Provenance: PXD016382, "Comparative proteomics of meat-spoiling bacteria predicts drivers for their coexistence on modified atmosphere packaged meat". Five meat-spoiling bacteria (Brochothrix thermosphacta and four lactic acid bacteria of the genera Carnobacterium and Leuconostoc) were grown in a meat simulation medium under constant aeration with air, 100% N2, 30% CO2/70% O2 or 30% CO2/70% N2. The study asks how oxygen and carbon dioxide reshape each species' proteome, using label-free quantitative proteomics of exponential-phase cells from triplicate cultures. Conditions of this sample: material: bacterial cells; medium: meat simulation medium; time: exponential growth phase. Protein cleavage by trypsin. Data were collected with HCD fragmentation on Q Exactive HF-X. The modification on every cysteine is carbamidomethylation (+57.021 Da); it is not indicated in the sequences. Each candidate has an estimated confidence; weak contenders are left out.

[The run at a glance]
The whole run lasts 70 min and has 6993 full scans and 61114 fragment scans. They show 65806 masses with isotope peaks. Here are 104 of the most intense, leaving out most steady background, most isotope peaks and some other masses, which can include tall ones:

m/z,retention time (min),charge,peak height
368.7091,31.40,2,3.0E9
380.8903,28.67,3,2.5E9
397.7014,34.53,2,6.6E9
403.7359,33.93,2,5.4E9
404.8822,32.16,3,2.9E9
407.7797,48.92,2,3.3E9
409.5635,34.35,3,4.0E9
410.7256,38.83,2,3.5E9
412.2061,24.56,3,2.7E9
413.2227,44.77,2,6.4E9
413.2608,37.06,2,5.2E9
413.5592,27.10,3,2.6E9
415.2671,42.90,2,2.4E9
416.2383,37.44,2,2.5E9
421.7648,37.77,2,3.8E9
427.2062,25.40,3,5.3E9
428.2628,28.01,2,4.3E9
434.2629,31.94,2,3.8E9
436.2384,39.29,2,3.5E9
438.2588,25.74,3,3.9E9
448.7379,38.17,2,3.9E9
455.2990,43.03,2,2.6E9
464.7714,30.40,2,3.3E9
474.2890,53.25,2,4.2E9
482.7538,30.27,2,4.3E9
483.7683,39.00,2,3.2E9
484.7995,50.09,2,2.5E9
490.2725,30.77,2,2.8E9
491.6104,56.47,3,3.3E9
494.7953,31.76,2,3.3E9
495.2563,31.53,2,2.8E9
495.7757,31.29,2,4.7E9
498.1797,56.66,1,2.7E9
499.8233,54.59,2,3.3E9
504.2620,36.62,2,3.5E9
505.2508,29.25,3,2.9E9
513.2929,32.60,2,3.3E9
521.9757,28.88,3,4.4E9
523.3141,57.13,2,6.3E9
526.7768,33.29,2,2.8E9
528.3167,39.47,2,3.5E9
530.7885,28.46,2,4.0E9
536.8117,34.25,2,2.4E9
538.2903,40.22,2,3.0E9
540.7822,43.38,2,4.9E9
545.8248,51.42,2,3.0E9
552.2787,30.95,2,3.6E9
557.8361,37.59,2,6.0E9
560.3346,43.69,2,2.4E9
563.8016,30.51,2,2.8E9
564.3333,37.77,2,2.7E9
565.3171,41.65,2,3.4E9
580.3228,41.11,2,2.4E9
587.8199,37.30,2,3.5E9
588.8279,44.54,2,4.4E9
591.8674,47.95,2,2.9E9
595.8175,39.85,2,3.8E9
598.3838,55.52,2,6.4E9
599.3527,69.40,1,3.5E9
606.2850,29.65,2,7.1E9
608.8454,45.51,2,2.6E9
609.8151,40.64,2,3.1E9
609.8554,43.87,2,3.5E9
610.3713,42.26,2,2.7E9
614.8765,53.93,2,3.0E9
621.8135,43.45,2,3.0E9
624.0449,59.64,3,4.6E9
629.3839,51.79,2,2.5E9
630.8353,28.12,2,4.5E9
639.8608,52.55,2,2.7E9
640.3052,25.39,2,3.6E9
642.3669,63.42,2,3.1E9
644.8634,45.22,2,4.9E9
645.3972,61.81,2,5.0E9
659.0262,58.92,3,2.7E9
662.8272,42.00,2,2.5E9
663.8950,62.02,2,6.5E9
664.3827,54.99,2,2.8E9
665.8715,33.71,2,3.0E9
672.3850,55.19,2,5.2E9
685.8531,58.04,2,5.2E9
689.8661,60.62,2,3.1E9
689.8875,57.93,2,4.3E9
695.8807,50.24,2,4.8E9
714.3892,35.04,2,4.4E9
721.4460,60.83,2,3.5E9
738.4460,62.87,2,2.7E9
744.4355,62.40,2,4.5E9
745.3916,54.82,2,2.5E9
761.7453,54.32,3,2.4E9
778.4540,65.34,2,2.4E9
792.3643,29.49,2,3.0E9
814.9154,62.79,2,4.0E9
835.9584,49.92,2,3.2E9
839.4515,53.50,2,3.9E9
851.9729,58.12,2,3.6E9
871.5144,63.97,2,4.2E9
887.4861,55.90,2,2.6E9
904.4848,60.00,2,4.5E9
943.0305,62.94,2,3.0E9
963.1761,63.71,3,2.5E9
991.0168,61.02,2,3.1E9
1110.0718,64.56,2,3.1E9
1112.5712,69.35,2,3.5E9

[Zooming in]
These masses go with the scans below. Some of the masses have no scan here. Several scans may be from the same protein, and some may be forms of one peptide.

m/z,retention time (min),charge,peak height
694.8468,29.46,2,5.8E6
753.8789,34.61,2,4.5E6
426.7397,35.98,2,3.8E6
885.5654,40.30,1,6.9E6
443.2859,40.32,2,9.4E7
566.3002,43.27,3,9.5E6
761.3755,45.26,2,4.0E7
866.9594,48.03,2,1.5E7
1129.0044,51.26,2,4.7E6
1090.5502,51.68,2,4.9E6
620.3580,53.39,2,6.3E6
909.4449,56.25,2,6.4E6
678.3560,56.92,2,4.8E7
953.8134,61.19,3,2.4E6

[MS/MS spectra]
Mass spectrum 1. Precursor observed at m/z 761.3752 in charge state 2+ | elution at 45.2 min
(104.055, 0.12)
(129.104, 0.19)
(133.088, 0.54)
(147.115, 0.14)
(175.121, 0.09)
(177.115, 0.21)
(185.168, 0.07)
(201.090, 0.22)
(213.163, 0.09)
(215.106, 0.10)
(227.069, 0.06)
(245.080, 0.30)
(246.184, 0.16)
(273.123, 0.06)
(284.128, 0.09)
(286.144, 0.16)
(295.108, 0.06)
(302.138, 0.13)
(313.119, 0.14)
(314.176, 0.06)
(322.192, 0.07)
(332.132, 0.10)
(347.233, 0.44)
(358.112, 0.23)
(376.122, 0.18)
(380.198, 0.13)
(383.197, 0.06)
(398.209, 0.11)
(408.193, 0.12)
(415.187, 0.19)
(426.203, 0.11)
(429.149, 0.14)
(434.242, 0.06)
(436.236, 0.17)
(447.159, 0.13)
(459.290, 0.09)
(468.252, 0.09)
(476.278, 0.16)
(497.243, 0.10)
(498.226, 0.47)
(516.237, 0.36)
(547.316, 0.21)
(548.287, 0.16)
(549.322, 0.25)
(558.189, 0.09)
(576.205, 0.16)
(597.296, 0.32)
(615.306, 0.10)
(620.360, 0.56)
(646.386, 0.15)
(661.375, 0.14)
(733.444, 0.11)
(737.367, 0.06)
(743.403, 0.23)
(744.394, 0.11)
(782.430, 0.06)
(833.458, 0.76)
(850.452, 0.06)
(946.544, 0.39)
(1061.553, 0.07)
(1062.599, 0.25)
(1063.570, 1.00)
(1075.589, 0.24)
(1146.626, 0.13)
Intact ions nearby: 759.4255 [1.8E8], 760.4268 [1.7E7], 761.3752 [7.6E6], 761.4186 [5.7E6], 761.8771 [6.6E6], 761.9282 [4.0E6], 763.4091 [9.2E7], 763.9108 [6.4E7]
Candidate: EDMAEIATLNTGTR
Certainty: firm, 99%
Annotation: 175.121 (y1); 434.242 (y4); 548.287 (y5); 661.375 (y6); 833.458 (y8); 946.544 (y9); 1075.589 (y10); 1146.626 (y11); 245.080 (b2); 376.122 (b3); 447.159 (b4); 576.205 (b5); 227.069 (b2-H2O); 358.112 (b3-H2O); 429.149 (b4-H2O); 558.189 (b5-H2O); 273.123 (int(NTG)); 314.176 (int(AEI)); 332.132 (int(MAE)); 104.055 (immonium M)

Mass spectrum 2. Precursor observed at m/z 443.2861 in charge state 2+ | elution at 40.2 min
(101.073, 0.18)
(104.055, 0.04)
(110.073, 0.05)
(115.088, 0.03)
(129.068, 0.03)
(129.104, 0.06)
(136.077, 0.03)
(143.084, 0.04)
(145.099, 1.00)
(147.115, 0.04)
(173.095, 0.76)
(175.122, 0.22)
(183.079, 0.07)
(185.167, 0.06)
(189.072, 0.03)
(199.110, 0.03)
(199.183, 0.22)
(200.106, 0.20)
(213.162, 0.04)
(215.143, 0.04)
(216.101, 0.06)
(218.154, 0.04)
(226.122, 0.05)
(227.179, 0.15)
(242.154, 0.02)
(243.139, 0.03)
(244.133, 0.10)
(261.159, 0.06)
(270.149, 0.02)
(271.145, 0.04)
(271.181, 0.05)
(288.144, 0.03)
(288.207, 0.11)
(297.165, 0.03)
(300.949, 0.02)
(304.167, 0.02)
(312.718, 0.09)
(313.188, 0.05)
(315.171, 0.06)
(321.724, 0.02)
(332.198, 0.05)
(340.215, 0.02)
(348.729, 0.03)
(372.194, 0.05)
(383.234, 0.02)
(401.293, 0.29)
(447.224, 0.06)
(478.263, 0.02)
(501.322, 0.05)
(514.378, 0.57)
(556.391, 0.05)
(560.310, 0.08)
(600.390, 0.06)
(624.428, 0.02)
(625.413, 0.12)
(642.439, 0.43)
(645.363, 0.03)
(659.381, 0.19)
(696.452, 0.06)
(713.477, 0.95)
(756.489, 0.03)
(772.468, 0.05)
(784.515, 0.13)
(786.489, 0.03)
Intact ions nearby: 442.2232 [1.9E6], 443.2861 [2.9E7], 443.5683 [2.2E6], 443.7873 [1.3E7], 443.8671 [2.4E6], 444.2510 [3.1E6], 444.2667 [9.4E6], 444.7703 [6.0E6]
Candidate: TAAQIILR
Certainty: firm, 99%
Annotation: 175.122 (y1); 288.207 (y2); 401.293 (y3); 514.378 (y4); 642.439 (y5); 321.724 (y5²⁺); 713.477 (y6); 784.515 (y7); 173.095 (b2); 244.133 (b3); 372.194 (b4); 271.181 (y2-NH3); 625.413 (y5-NH3); 696.452 (y6-NH3); 348.729 (y6-NH3²⁺); 226.122 (b3-H2O); 145.099 (a2); 115.088 (int(AA-CO)); 143.084 (int(AA)); 199.183 (int(II-CO)); 200.106 (int(AQ)); 227.179 (int(II)); 242.154 (int(QI)); 271.145 (int(AAQ)); 101.073 (immonium Q)

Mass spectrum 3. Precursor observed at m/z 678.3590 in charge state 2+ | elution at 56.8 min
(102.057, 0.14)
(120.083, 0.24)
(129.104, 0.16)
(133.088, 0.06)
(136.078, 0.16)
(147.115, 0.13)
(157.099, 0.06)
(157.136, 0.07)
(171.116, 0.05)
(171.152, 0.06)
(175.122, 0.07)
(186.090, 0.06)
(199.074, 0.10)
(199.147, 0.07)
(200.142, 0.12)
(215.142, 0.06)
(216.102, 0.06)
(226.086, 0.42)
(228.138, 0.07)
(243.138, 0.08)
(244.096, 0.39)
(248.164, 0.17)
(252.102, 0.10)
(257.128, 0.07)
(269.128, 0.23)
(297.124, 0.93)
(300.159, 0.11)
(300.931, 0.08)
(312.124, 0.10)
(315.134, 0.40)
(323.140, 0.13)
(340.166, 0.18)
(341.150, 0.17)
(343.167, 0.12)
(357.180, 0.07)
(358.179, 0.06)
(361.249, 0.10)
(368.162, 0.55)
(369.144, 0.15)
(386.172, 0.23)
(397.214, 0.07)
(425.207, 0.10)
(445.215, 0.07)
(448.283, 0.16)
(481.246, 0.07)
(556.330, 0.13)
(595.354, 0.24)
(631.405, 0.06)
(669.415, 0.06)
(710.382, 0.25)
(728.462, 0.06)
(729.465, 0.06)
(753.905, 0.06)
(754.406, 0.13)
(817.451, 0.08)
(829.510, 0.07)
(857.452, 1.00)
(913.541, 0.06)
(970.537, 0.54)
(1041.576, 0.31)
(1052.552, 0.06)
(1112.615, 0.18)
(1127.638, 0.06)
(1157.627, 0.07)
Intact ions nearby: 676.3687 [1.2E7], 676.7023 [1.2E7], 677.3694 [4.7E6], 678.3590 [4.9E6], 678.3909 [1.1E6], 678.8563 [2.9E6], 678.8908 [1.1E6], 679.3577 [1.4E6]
Candidate: ENAAIFDFSLTK
Certainty: firm, 99%
Annotation: 147.115 (y1); 248.164 (y2); 361.249 (y3); 448.283 (y4); 595.354 (y5); 710.382 (y6); 857.452 (y7); 970.537 (y8); 1041.576 (y9); 1112.615 (y10); 244.096 (b2); 315.134 (b3); 386.172 (b4); 129.104 (y1-H2O); 226.086 (b2-H2O); 297.124 (b3-H2O); 368.162 (b4-H2O); 369.144 (b4-NH3); 481.246 (b5-H2O); 102.057 (a1); 216.102 (a2); 358.179 (a4); 186.090 (int(NA)); 215.142 (int(LT)); 257.128 (int(NAA)); 120.083 (immonium F)

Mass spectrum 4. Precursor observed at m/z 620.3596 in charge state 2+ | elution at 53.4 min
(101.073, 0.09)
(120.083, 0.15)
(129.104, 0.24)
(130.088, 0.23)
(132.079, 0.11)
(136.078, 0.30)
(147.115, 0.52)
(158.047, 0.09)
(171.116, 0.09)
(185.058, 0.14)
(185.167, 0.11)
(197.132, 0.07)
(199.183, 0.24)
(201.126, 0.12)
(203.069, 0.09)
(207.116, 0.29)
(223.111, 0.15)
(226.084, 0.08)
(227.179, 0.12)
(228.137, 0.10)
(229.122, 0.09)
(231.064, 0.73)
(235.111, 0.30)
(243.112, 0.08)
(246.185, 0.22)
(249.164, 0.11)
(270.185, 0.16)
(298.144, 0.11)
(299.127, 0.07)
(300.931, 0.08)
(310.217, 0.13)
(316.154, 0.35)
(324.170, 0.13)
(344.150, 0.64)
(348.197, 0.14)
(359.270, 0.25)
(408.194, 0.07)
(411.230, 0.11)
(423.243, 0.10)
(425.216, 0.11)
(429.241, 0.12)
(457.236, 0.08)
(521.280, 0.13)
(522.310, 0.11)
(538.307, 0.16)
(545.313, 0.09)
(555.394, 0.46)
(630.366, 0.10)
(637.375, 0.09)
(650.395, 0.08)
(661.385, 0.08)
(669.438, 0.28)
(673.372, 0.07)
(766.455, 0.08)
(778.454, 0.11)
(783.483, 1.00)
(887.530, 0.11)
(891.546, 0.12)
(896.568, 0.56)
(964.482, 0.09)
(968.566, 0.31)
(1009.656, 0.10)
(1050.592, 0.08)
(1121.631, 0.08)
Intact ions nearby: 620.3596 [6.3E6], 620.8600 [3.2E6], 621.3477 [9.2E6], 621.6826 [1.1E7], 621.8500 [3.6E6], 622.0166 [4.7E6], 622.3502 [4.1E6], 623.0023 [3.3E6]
Candidate: N[+0.9840]DLLNNPVLVK
Certainty: firm, 98%
Annotation: 147.115 (y1); 246.185 (y2); 359.270 (y3); 555.394 (y5); 669.438 (y6); 783.483 (y7); 896.568 (y8); 1009.656 (y9); 231.064 (b2); 344.150 (b3); 457.236 (b4); 129.104 (y1-H2O); 130.088 (y1-NH3); 766.455 (y7-NH3); 203.069 (a2); 316.154 (a3); 429.241 (a4); 197.132 (int(PV)); 199.183 (int(LL-CO)); 201.126 (int(DL-CO)); 227.179 (int(LL)); 228.137 (int(LN)); 229.122 (int(DL)); 310.217 (int(PVL))

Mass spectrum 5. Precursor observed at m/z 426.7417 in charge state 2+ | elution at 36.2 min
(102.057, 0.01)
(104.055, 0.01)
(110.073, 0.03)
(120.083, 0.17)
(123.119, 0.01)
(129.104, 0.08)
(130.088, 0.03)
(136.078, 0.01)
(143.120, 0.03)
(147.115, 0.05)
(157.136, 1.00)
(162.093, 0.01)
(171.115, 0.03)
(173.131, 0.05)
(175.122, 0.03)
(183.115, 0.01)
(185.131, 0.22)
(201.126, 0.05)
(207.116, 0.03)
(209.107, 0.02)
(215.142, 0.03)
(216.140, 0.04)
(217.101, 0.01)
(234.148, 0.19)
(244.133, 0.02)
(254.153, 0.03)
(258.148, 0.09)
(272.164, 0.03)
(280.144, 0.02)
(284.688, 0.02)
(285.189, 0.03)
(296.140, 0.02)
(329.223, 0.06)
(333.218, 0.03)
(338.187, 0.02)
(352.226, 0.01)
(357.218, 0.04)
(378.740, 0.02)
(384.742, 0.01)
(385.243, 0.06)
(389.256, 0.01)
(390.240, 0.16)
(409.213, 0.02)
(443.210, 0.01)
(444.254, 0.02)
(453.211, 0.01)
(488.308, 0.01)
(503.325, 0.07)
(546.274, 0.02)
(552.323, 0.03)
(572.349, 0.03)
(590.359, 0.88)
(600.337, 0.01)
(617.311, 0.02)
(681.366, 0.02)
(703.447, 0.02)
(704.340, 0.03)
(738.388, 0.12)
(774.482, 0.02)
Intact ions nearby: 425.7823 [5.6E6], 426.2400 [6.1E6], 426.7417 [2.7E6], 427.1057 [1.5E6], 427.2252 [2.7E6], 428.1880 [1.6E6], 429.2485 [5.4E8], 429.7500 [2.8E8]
Candidate: LGEKYNK via the M+1 peak
Certainty: fair, 75%
Annotation: 147.115 (y1); 552.323 (y4); 681.366 (y5); 738.388 (y6); 171.115 (b2); 129.104 (y1-H2O); 130.088 (y1-NH3); 244.133 (y2-NH3); 143.120 (a2); 272.164 (a3); 102.057 (immonium E); 136.078 (immonium Y)

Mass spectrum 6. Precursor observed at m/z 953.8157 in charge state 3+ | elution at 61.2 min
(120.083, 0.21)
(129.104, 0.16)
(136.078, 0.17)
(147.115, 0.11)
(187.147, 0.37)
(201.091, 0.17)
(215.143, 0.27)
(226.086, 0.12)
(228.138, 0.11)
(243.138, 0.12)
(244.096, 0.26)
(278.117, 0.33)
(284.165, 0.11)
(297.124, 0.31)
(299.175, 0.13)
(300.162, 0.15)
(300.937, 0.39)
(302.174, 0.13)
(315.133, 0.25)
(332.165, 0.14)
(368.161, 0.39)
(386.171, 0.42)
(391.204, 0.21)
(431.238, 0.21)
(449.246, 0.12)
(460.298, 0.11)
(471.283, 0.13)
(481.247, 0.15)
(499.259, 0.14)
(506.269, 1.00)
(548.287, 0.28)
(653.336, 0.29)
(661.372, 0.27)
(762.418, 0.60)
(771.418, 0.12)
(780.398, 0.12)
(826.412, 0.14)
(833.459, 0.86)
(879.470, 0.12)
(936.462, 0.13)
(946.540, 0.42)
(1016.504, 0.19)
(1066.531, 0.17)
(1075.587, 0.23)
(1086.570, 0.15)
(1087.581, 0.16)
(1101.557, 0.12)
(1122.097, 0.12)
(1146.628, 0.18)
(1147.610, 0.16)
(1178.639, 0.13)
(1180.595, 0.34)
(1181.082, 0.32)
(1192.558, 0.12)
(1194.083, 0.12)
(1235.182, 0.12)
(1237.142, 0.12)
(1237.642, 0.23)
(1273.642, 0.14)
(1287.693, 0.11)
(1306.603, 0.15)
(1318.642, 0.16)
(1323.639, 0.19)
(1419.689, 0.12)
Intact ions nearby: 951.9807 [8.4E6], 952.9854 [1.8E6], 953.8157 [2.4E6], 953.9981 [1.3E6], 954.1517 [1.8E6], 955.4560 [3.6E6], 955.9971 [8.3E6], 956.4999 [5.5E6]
Candidate: ENAAIFDFSLTKEDMAEIATLNTGTR via the M+1 peak
Certainty: good, 90%
Annotation: 548.287 (y5); 661.372 (y6); 762.418 (y7); 833.459 (y8); 946.540 (y9); 1075.587 (y10); 1146.628 (y11); 1180.595 (y21²⁺); 1237.142 (y22²⁺); 244.096 (b2); 315.133 (b3); 386.171 (b4); 499.259 (b5); 226.086 (b2-H2O); 297.124 (b3-H2O); 368.161 (b4-H2O); 481.247 (b5-H2O); 1192.558 (b11-NH3); 187.147 (int(LT-CO)); 201.091 (int(AE)); 215.143 (int(LT)); 228.138 (int(LN)); 243.138 (int(EI)); 284.165 (int(SLT-H2O)); 302.174 (int(SLT)); 449.246 (int(FSLT)); 120.083 (immonium F); 1237.642 (y22²⁺ iso1)

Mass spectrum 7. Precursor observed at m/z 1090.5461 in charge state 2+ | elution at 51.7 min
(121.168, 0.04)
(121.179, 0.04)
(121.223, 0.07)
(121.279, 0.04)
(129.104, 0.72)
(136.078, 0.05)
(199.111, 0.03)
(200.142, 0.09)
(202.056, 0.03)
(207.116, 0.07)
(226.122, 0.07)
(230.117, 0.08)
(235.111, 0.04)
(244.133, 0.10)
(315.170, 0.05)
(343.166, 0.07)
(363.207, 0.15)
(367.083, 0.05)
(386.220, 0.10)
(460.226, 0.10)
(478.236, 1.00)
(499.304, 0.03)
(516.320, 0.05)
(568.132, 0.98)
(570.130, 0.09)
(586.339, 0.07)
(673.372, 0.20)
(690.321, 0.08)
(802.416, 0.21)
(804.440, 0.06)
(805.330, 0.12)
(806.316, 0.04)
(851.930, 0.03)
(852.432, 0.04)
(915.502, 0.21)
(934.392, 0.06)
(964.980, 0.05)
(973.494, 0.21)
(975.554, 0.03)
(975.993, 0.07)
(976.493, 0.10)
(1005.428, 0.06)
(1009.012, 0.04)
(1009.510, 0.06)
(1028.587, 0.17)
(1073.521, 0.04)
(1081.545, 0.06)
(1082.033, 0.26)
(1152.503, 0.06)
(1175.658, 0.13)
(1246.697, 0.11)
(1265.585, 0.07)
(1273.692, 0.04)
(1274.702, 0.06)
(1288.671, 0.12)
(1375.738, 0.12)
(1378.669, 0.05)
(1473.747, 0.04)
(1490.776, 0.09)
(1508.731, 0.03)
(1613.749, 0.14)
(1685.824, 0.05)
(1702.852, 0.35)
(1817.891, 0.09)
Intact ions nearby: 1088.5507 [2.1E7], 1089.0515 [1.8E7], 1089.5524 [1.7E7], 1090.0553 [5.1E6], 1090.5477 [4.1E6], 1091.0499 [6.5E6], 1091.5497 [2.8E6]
Candidate: YAKDPDDEAFLLESSIRPN
Certainty: firm, 99%
Annotation: 230.117 (y2); 386.220 (y3); 499.304 (y4); 586.339 (y5); 673.372 (y6); 802.416 (y7); 915.502 (y8); 1028.587 (y9); 1175.658 (y10); 1246.697 (y11); 1375.738 (y12); 1490.776 (y13); 1702.852 (y15); 851.930 (y15²⁺); 1817.891 (y16); 973.494 (y17²⁺); 1009.012 (y18²⁺); 235.111 (b2); 363.207 (b3); 478.236 (b4); 690.321 (b6); 934.392 (b8); 1005.428 (b9); 1152.503 (b10); 1265.585 (b11); 1378.669 (b12); 975.993 (b17²⁺); 1473.747 (y13-NH3); 1685.824 (y15-NH3); 964.980 (y17-NH3²⁺); 460.226 (b4-H2O); 207.116 (a2); 1081.545 (parent-H2O²⁺); 1082.033 (parent-NH3²⁺); 200.142 (int(AK)); 244.133 (int(KD)); 315.170 (int(AKD)); 136.078 (immonium Y); 852.432 (y15²⁺ iso1); 976.493 (b17²⁺ iso1); 1009.510 (y18²⁺ iso1)

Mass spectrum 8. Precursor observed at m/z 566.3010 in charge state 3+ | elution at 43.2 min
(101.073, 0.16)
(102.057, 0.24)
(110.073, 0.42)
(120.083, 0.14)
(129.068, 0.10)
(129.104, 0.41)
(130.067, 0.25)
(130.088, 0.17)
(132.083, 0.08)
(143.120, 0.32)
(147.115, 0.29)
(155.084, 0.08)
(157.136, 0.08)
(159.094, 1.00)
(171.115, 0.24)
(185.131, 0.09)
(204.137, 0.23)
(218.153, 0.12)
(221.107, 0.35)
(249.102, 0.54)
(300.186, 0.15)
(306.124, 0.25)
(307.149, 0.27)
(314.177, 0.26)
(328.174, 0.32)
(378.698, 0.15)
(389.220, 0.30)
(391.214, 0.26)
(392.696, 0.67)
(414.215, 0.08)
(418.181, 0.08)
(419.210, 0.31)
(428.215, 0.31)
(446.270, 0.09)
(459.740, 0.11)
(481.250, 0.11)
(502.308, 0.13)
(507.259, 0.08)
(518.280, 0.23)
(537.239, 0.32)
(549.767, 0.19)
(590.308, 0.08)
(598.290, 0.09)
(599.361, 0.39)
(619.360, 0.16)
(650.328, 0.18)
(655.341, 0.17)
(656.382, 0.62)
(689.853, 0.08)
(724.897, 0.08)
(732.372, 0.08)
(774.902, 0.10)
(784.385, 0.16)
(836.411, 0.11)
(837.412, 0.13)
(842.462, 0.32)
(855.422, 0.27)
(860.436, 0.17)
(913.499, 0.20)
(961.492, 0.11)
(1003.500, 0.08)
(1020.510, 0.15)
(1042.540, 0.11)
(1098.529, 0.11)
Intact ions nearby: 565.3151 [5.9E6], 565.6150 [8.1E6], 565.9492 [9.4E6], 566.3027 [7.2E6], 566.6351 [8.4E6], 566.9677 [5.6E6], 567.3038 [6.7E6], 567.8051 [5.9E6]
Candidate: [-17.0265]-QHGIVHEAWGPLGQGK
Certainty: firm, 99%
Annotation: 147.115 (y1); 204.137 (y2); 389.220 (y4); 502.308 (y5); 599.361 (y6); 300.186 (y6²⁺); 656.382 (y7); 842.462 (y8); 913.499 (y9); 1042.540 (y10); 590.308 (y11²⁺); 724.897 (y14²⁺); 249.102 (b2); 306.124 (b3); 419.210 (b4); 518.280 (b5); 655.341 (b6); 328.174 (b6²⁺); 784.385 (b7); 392.696 (b7²⁺); 855.422 (b8); 428.215 (b8²⁺); 1098.529 (b10); 549.767 (b10²⁺); 598.290 (b11²⁺); 129.104 (y1-H2O); 130.088 (y1-NH3); 837.412 (b8-H2O); 221.107 (a2); 391.214 (a4); 143.120 (int(GI-CO)); 155.084 (int(GP)); 171.115 (int(GI)); 101.073 (immonium Q); 102.057 (immonium E); 110.073 (immonium H); 159.094 (immonium W)

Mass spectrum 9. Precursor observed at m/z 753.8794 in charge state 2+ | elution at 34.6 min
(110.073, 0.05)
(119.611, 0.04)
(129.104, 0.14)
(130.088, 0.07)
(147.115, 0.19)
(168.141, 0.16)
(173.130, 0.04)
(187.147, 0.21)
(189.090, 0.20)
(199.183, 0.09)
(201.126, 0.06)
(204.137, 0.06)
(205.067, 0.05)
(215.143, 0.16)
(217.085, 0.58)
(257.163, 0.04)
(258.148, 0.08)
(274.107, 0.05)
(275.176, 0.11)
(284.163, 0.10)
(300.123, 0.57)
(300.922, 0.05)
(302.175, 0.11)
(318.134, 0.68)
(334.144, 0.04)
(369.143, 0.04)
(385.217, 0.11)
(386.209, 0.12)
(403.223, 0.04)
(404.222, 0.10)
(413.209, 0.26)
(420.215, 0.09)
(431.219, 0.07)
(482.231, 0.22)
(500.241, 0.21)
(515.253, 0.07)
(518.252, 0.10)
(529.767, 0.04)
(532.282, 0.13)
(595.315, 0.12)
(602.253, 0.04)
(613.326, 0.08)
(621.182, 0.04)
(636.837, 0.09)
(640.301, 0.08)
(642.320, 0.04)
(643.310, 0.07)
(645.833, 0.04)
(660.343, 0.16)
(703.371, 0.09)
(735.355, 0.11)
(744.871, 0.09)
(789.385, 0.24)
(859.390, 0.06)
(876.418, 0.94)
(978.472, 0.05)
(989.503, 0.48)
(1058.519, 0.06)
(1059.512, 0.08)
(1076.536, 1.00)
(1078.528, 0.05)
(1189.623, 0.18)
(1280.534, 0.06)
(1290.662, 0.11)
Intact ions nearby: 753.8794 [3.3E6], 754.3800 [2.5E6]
Candidate: SETLSLSEQQEQK
Certainty: firm, 99%
Annotation: 147.115 (y1); 275.176 (y2); 404.222 (y3); 532.282 (y4); 660.343 (y5); 789.385 (y6); 876.418 (y7); 989.503 (y8); 1076.536 (y9); 1189.623 (y10); 595.315 (y10²⁺); 1290.662 (y11); 217.085 (b2); 318.134 (b3); 431.219 (b4); 518.252 (b5); 129.104 (y1-H2O); 130.088 (y1-NH3); 257.163 (y2-H2O); 258.148 (y2-NH3); 386.209 (y3-H2O); 515.253 (y4-NH3); 643.310 (y5-NH3); 859.390 (y7-NH3); 1058.519 (y9-H2O); 1059.512 (y9-NH3); 529.767 (y9-H2O²⁺); 636.837 (y11-H2O²⁺); 300.123 (b3-H2O); 413.209 (b4-H2O); 500.241 (b5-H2O); 613.326 (b6-H2O); 189.090 (a2); 403.223 (a4); 744.871 (parent-H2O²⁺); 173.130 (int(LS-CO)); 187.147 (int(TL-CO)); 201.126 (int(LS)); 215.143 (int(TL)); 284.163 (int(TLS-H2O)); 302.175 (int(TLS))

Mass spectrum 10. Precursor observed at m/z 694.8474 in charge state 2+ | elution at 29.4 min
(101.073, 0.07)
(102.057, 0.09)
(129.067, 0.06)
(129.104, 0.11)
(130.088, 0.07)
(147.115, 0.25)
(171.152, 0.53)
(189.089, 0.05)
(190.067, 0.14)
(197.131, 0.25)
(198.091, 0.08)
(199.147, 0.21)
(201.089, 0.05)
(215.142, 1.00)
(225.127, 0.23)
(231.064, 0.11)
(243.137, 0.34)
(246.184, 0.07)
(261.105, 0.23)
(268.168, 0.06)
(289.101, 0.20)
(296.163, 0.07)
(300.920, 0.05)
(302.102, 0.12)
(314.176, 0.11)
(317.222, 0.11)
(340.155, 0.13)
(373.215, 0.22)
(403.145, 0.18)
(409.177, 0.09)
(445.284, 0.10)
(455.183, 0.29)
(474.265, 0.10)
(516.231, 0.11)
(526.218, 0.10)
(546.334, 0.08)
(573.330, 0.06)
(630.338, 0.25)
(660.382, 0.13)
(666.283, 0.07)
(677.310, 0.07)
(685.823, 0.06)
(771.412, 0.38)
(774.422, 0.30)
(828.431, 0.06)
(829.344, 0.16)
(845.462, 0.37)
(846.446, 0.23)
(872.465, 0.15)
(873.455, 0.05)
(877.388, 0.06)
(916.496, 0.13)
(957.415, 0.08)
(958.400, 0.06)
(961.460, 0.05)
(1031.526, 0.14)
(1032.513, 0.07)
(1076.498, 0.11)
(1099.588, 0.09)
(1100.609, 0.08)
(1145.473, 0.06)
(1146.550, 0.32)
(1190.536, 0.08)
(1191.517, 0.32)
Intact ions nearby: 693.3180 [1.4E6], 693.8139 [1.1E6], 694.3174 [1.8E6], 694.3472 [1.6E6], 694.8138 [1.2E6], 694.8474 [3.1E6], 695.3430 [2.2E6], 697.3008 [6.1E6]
Candidate: VVDNDGTDVTPEK
Certainty: good, 90%
Annotation: 147.115 (y1); 373.215 (y3); 474.265 (y4); 573.330 (y5); 961.460 (y9); 1190.536 (y11); 199.147 (b2); 314.176 (b3); 129.104 (y1-H2O); 130.088 (y1-NH3); 828.431 (y8-H2O); 296.163 (b3-H2O); 526.218 (b5-NH3); 171.152 (a2); 102.057 (immonium E)

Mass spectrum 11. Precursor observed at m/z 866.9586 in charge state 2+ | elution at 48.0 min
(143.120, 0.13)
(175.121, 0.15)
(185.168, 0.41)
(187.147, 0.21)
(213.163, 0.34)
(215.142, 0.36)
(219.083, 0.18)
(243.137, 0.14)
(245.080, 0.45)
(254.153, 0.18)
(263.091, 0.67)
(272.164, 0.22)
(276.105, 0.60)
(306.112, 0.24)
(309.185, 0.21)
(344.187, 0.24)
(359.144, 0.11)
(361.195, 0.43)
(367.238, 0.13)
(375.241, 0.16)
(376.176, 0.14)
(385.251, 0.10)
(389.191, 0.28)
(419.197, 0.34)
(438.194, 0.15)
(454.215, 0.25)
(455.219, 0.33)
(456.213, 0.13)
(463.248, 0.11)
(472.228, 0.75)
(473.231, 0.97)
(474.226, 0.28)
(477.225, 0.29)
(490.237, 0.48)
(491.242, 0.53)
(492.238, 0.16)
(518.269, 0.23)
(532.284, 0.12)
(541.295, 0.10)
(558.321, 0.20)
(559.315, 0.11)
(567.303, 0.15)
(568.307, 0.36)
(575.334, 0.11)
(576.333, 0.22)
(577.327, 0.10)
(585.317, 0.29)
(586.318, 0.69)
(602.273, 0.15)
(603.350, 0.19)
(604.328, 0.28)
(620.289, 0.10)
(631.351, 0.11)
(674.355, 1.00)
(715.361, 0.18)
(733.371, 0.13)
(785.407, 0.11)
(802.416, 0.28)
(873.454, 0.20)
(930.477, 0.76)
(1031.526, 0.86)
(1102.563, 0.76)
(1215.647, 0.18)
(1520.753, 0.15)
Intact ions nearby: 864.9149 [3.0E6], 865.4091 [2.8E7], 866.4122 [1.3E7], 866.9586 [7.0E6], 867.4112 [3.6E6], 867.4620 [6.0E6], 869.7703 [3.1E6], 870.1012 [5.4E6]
Candidate: not identified

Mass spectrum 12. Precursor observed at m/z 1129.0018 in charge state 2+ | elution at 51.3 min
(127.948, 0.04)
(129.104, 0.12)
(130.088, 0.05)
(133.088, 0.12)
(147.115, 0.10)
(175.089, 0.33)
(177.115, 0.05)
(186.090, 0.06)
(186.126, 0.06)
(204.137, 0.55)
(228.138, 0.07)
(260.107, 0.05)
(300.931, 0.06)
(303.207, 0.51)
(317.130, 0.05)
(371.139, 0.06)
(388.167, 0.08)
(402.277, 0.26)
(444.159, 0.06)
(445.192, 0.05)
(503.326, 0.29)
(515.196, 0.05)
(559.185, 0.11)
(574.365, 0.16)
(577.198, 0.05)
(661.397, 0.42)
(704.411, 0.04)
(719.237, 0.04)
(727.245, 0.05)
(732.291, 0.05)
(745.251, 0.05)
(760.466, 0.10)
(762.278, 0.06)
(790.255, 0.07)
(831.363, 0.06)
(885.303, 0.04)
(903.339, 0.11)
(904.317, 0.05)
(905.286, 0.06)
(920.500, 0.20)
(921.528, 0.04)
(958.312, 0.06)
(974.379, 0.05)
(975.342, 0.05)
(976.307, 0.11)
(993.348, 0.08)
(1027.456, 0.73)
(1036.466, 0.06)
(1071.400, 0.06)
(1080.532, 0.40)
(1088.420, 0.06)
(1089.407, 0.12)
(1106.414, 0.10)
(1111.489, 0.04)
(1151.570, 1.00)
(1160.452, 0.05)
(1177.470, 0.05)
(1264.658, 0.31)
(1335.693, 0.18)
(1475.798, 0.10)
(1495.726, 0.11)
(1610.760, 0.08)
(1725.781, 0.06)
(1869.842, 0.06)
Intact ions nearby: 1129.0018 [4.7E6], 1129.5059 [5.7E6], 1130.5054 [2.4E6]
Candidate: no peptide assigned

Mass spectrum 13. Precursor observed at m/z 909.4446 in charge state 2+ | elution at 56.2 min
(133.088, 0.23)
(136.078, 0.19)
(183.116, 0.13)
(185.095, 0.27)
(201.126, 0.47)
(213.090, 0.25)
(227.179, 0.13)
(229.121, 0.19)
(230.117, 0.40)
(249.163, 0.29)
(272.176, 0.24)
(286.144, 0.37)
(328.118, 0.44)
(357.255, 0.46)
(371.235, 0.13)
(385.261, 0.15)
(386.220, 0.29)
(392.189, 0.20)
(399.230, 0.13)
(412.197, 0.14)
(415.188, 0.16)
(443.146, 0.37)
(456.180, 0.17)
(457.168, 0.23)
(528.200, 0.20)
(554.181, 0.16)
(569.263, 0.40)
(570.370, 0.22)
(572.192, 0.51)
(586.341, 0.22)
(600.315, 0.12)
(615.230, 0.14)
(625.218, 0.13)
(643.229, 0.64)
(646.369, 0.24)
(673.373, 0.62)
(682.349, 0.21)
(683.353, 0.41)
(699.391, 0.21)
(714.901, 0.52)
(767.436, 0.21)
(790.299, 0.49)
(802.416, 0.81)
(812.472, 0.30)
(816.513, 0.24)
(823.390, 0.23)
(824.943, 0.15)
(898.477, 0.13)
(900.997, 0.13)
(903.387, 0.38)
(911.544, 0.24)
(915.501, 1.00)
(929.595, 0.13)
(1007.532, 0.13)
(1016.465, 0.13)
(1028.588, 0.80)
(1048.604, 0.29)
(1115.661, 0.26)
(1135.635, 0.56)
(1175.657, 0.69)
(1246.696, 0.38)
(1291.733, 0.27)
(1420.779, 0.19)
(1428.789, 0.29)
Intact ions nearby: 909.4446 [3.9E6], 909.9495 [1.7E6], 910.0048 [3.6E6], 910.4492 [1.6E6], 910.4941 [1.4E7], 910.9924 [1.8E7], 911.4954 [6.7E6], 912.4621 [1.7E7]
Compared with scan 7, the neutral mass is about 362.20 Da lighter. The peaks in common include scan 7's y3, y5, y6, y7, y8, y9, y10 and y11. Shifted by that mass: scan 7's b6 to 328.118 (b3 here), b8 to 572.192 (b5 here), b9 to 643.229 (b6 here), b10 to 790.299 (b7 here), b11 to 903.387 (b8 here).
Candidate: DPDDEAFLLESSIRPN
Certainty: firm, 99%
Annotation: 230.117 (y2); 386.220 (y3); 586.341 (y5); 673.373 (y6); 802.416 (y7); 915.501 (y8); 1028.588 (y9); 1175.657 (y10); 1246.696 (y11); 213.090 (b2); 328.118 (b3); 443.146 (b4); 572.192 (b5); 643.229 (b6); 790.299 (b7); 903.387 (b8); 1016.465 (b9); 898.477 (y8-NH3); 554.181 (b5-H2O); 625.218 (b6-H2O); 185.095 (a2); 615.230 (a6); 183.116 (int(SI-H2O)); 201.126 (int(SI)); 227.179 (int(LL)); 528.200 (int(PDDEA))
Likely interfering peptide: GIDIEGVSHVINAEIPR [z=2] - 272.176 (y2); 286.144 (b3); 385.261 (y3); 399.230 (b4); 699.391 (y6); 812.472 (y7); 911.544 (y8); 1007.532 (b10); 1048.604 (y9); 1135.635 (y10); 1291.733 (y12); 1420.779 (y13)

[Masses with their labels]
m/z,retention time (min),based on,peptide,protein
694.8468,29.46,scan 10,VVDNDGTDVTPEK,UPF0291 protein CKN69_07505 (A0A2R7ZZM5)
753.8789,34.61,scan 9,SETLSLSEQQEQK,UPF0291 protein CKN69_07505 (A0A2R7ZZM5)
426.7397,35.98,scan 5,LGEKYNK via the M+1 peak (uncertain),"Aldo/keto reductase (A0A7Z8CY08), if the peptide is right"
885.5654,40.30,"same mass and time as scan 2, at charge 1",TAAQIILR,Aldo/keto reductase (A0A7Z8CY08)
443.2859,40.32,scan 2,TAAQIILR,Aldo/keto reductase (A0A7Z8CY08)
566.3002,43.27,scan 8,[-17.0265]-QHGIVHEAWGPLGQGK,Aldo/keto reductase (A0A7Z8CY08)
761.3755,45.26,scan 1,EDMAEIATLNTGTR,Aldo/keto reductase (A0A7Z8CY08)
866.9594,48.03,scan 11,unknown,-
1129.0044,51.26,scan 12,unknown,-
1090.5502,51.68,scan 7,YAKDPDDEAFLLESSIRPN,Aldo/keto reductase (A0A7Z8CY08)
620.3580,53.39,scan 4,N[+0.9840]DLLNNPVLVK,Aldo/keto reductase (A0A7Z8CY08)
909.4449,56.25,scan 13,DPDDEAFLLESSIRPN,Aldo/keto reductase (A0A7Z8CY08)
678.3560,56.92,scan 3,ENAAIFDFSLTK,Aldo/keto reductase (A0A7Z8CY08)
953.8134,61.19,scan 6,ENAAIFDFSLTKEDMAEIATLNTGTR via the M+1 peak,Aldo/keto reductase (A0A7Z8CY08)

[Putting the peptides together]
- Scans 1, 2, 3, 4, 6, 7, 8 and 13: 8 peptides of Aldo/keto reductase (CKN69_08495, A0A7Z8CY08). These scans cover residues 180-206, 214-221 and 242-286 of its 286 residues. Scan 5 may belong here too.
- Scans 9 and 10: 2 peptides of UPF0291 protein CKN69_07505 (CKN69_07505, A0A2R7ZZM5). These scans cover residues 19-31 and 54-66 of its 79 residues.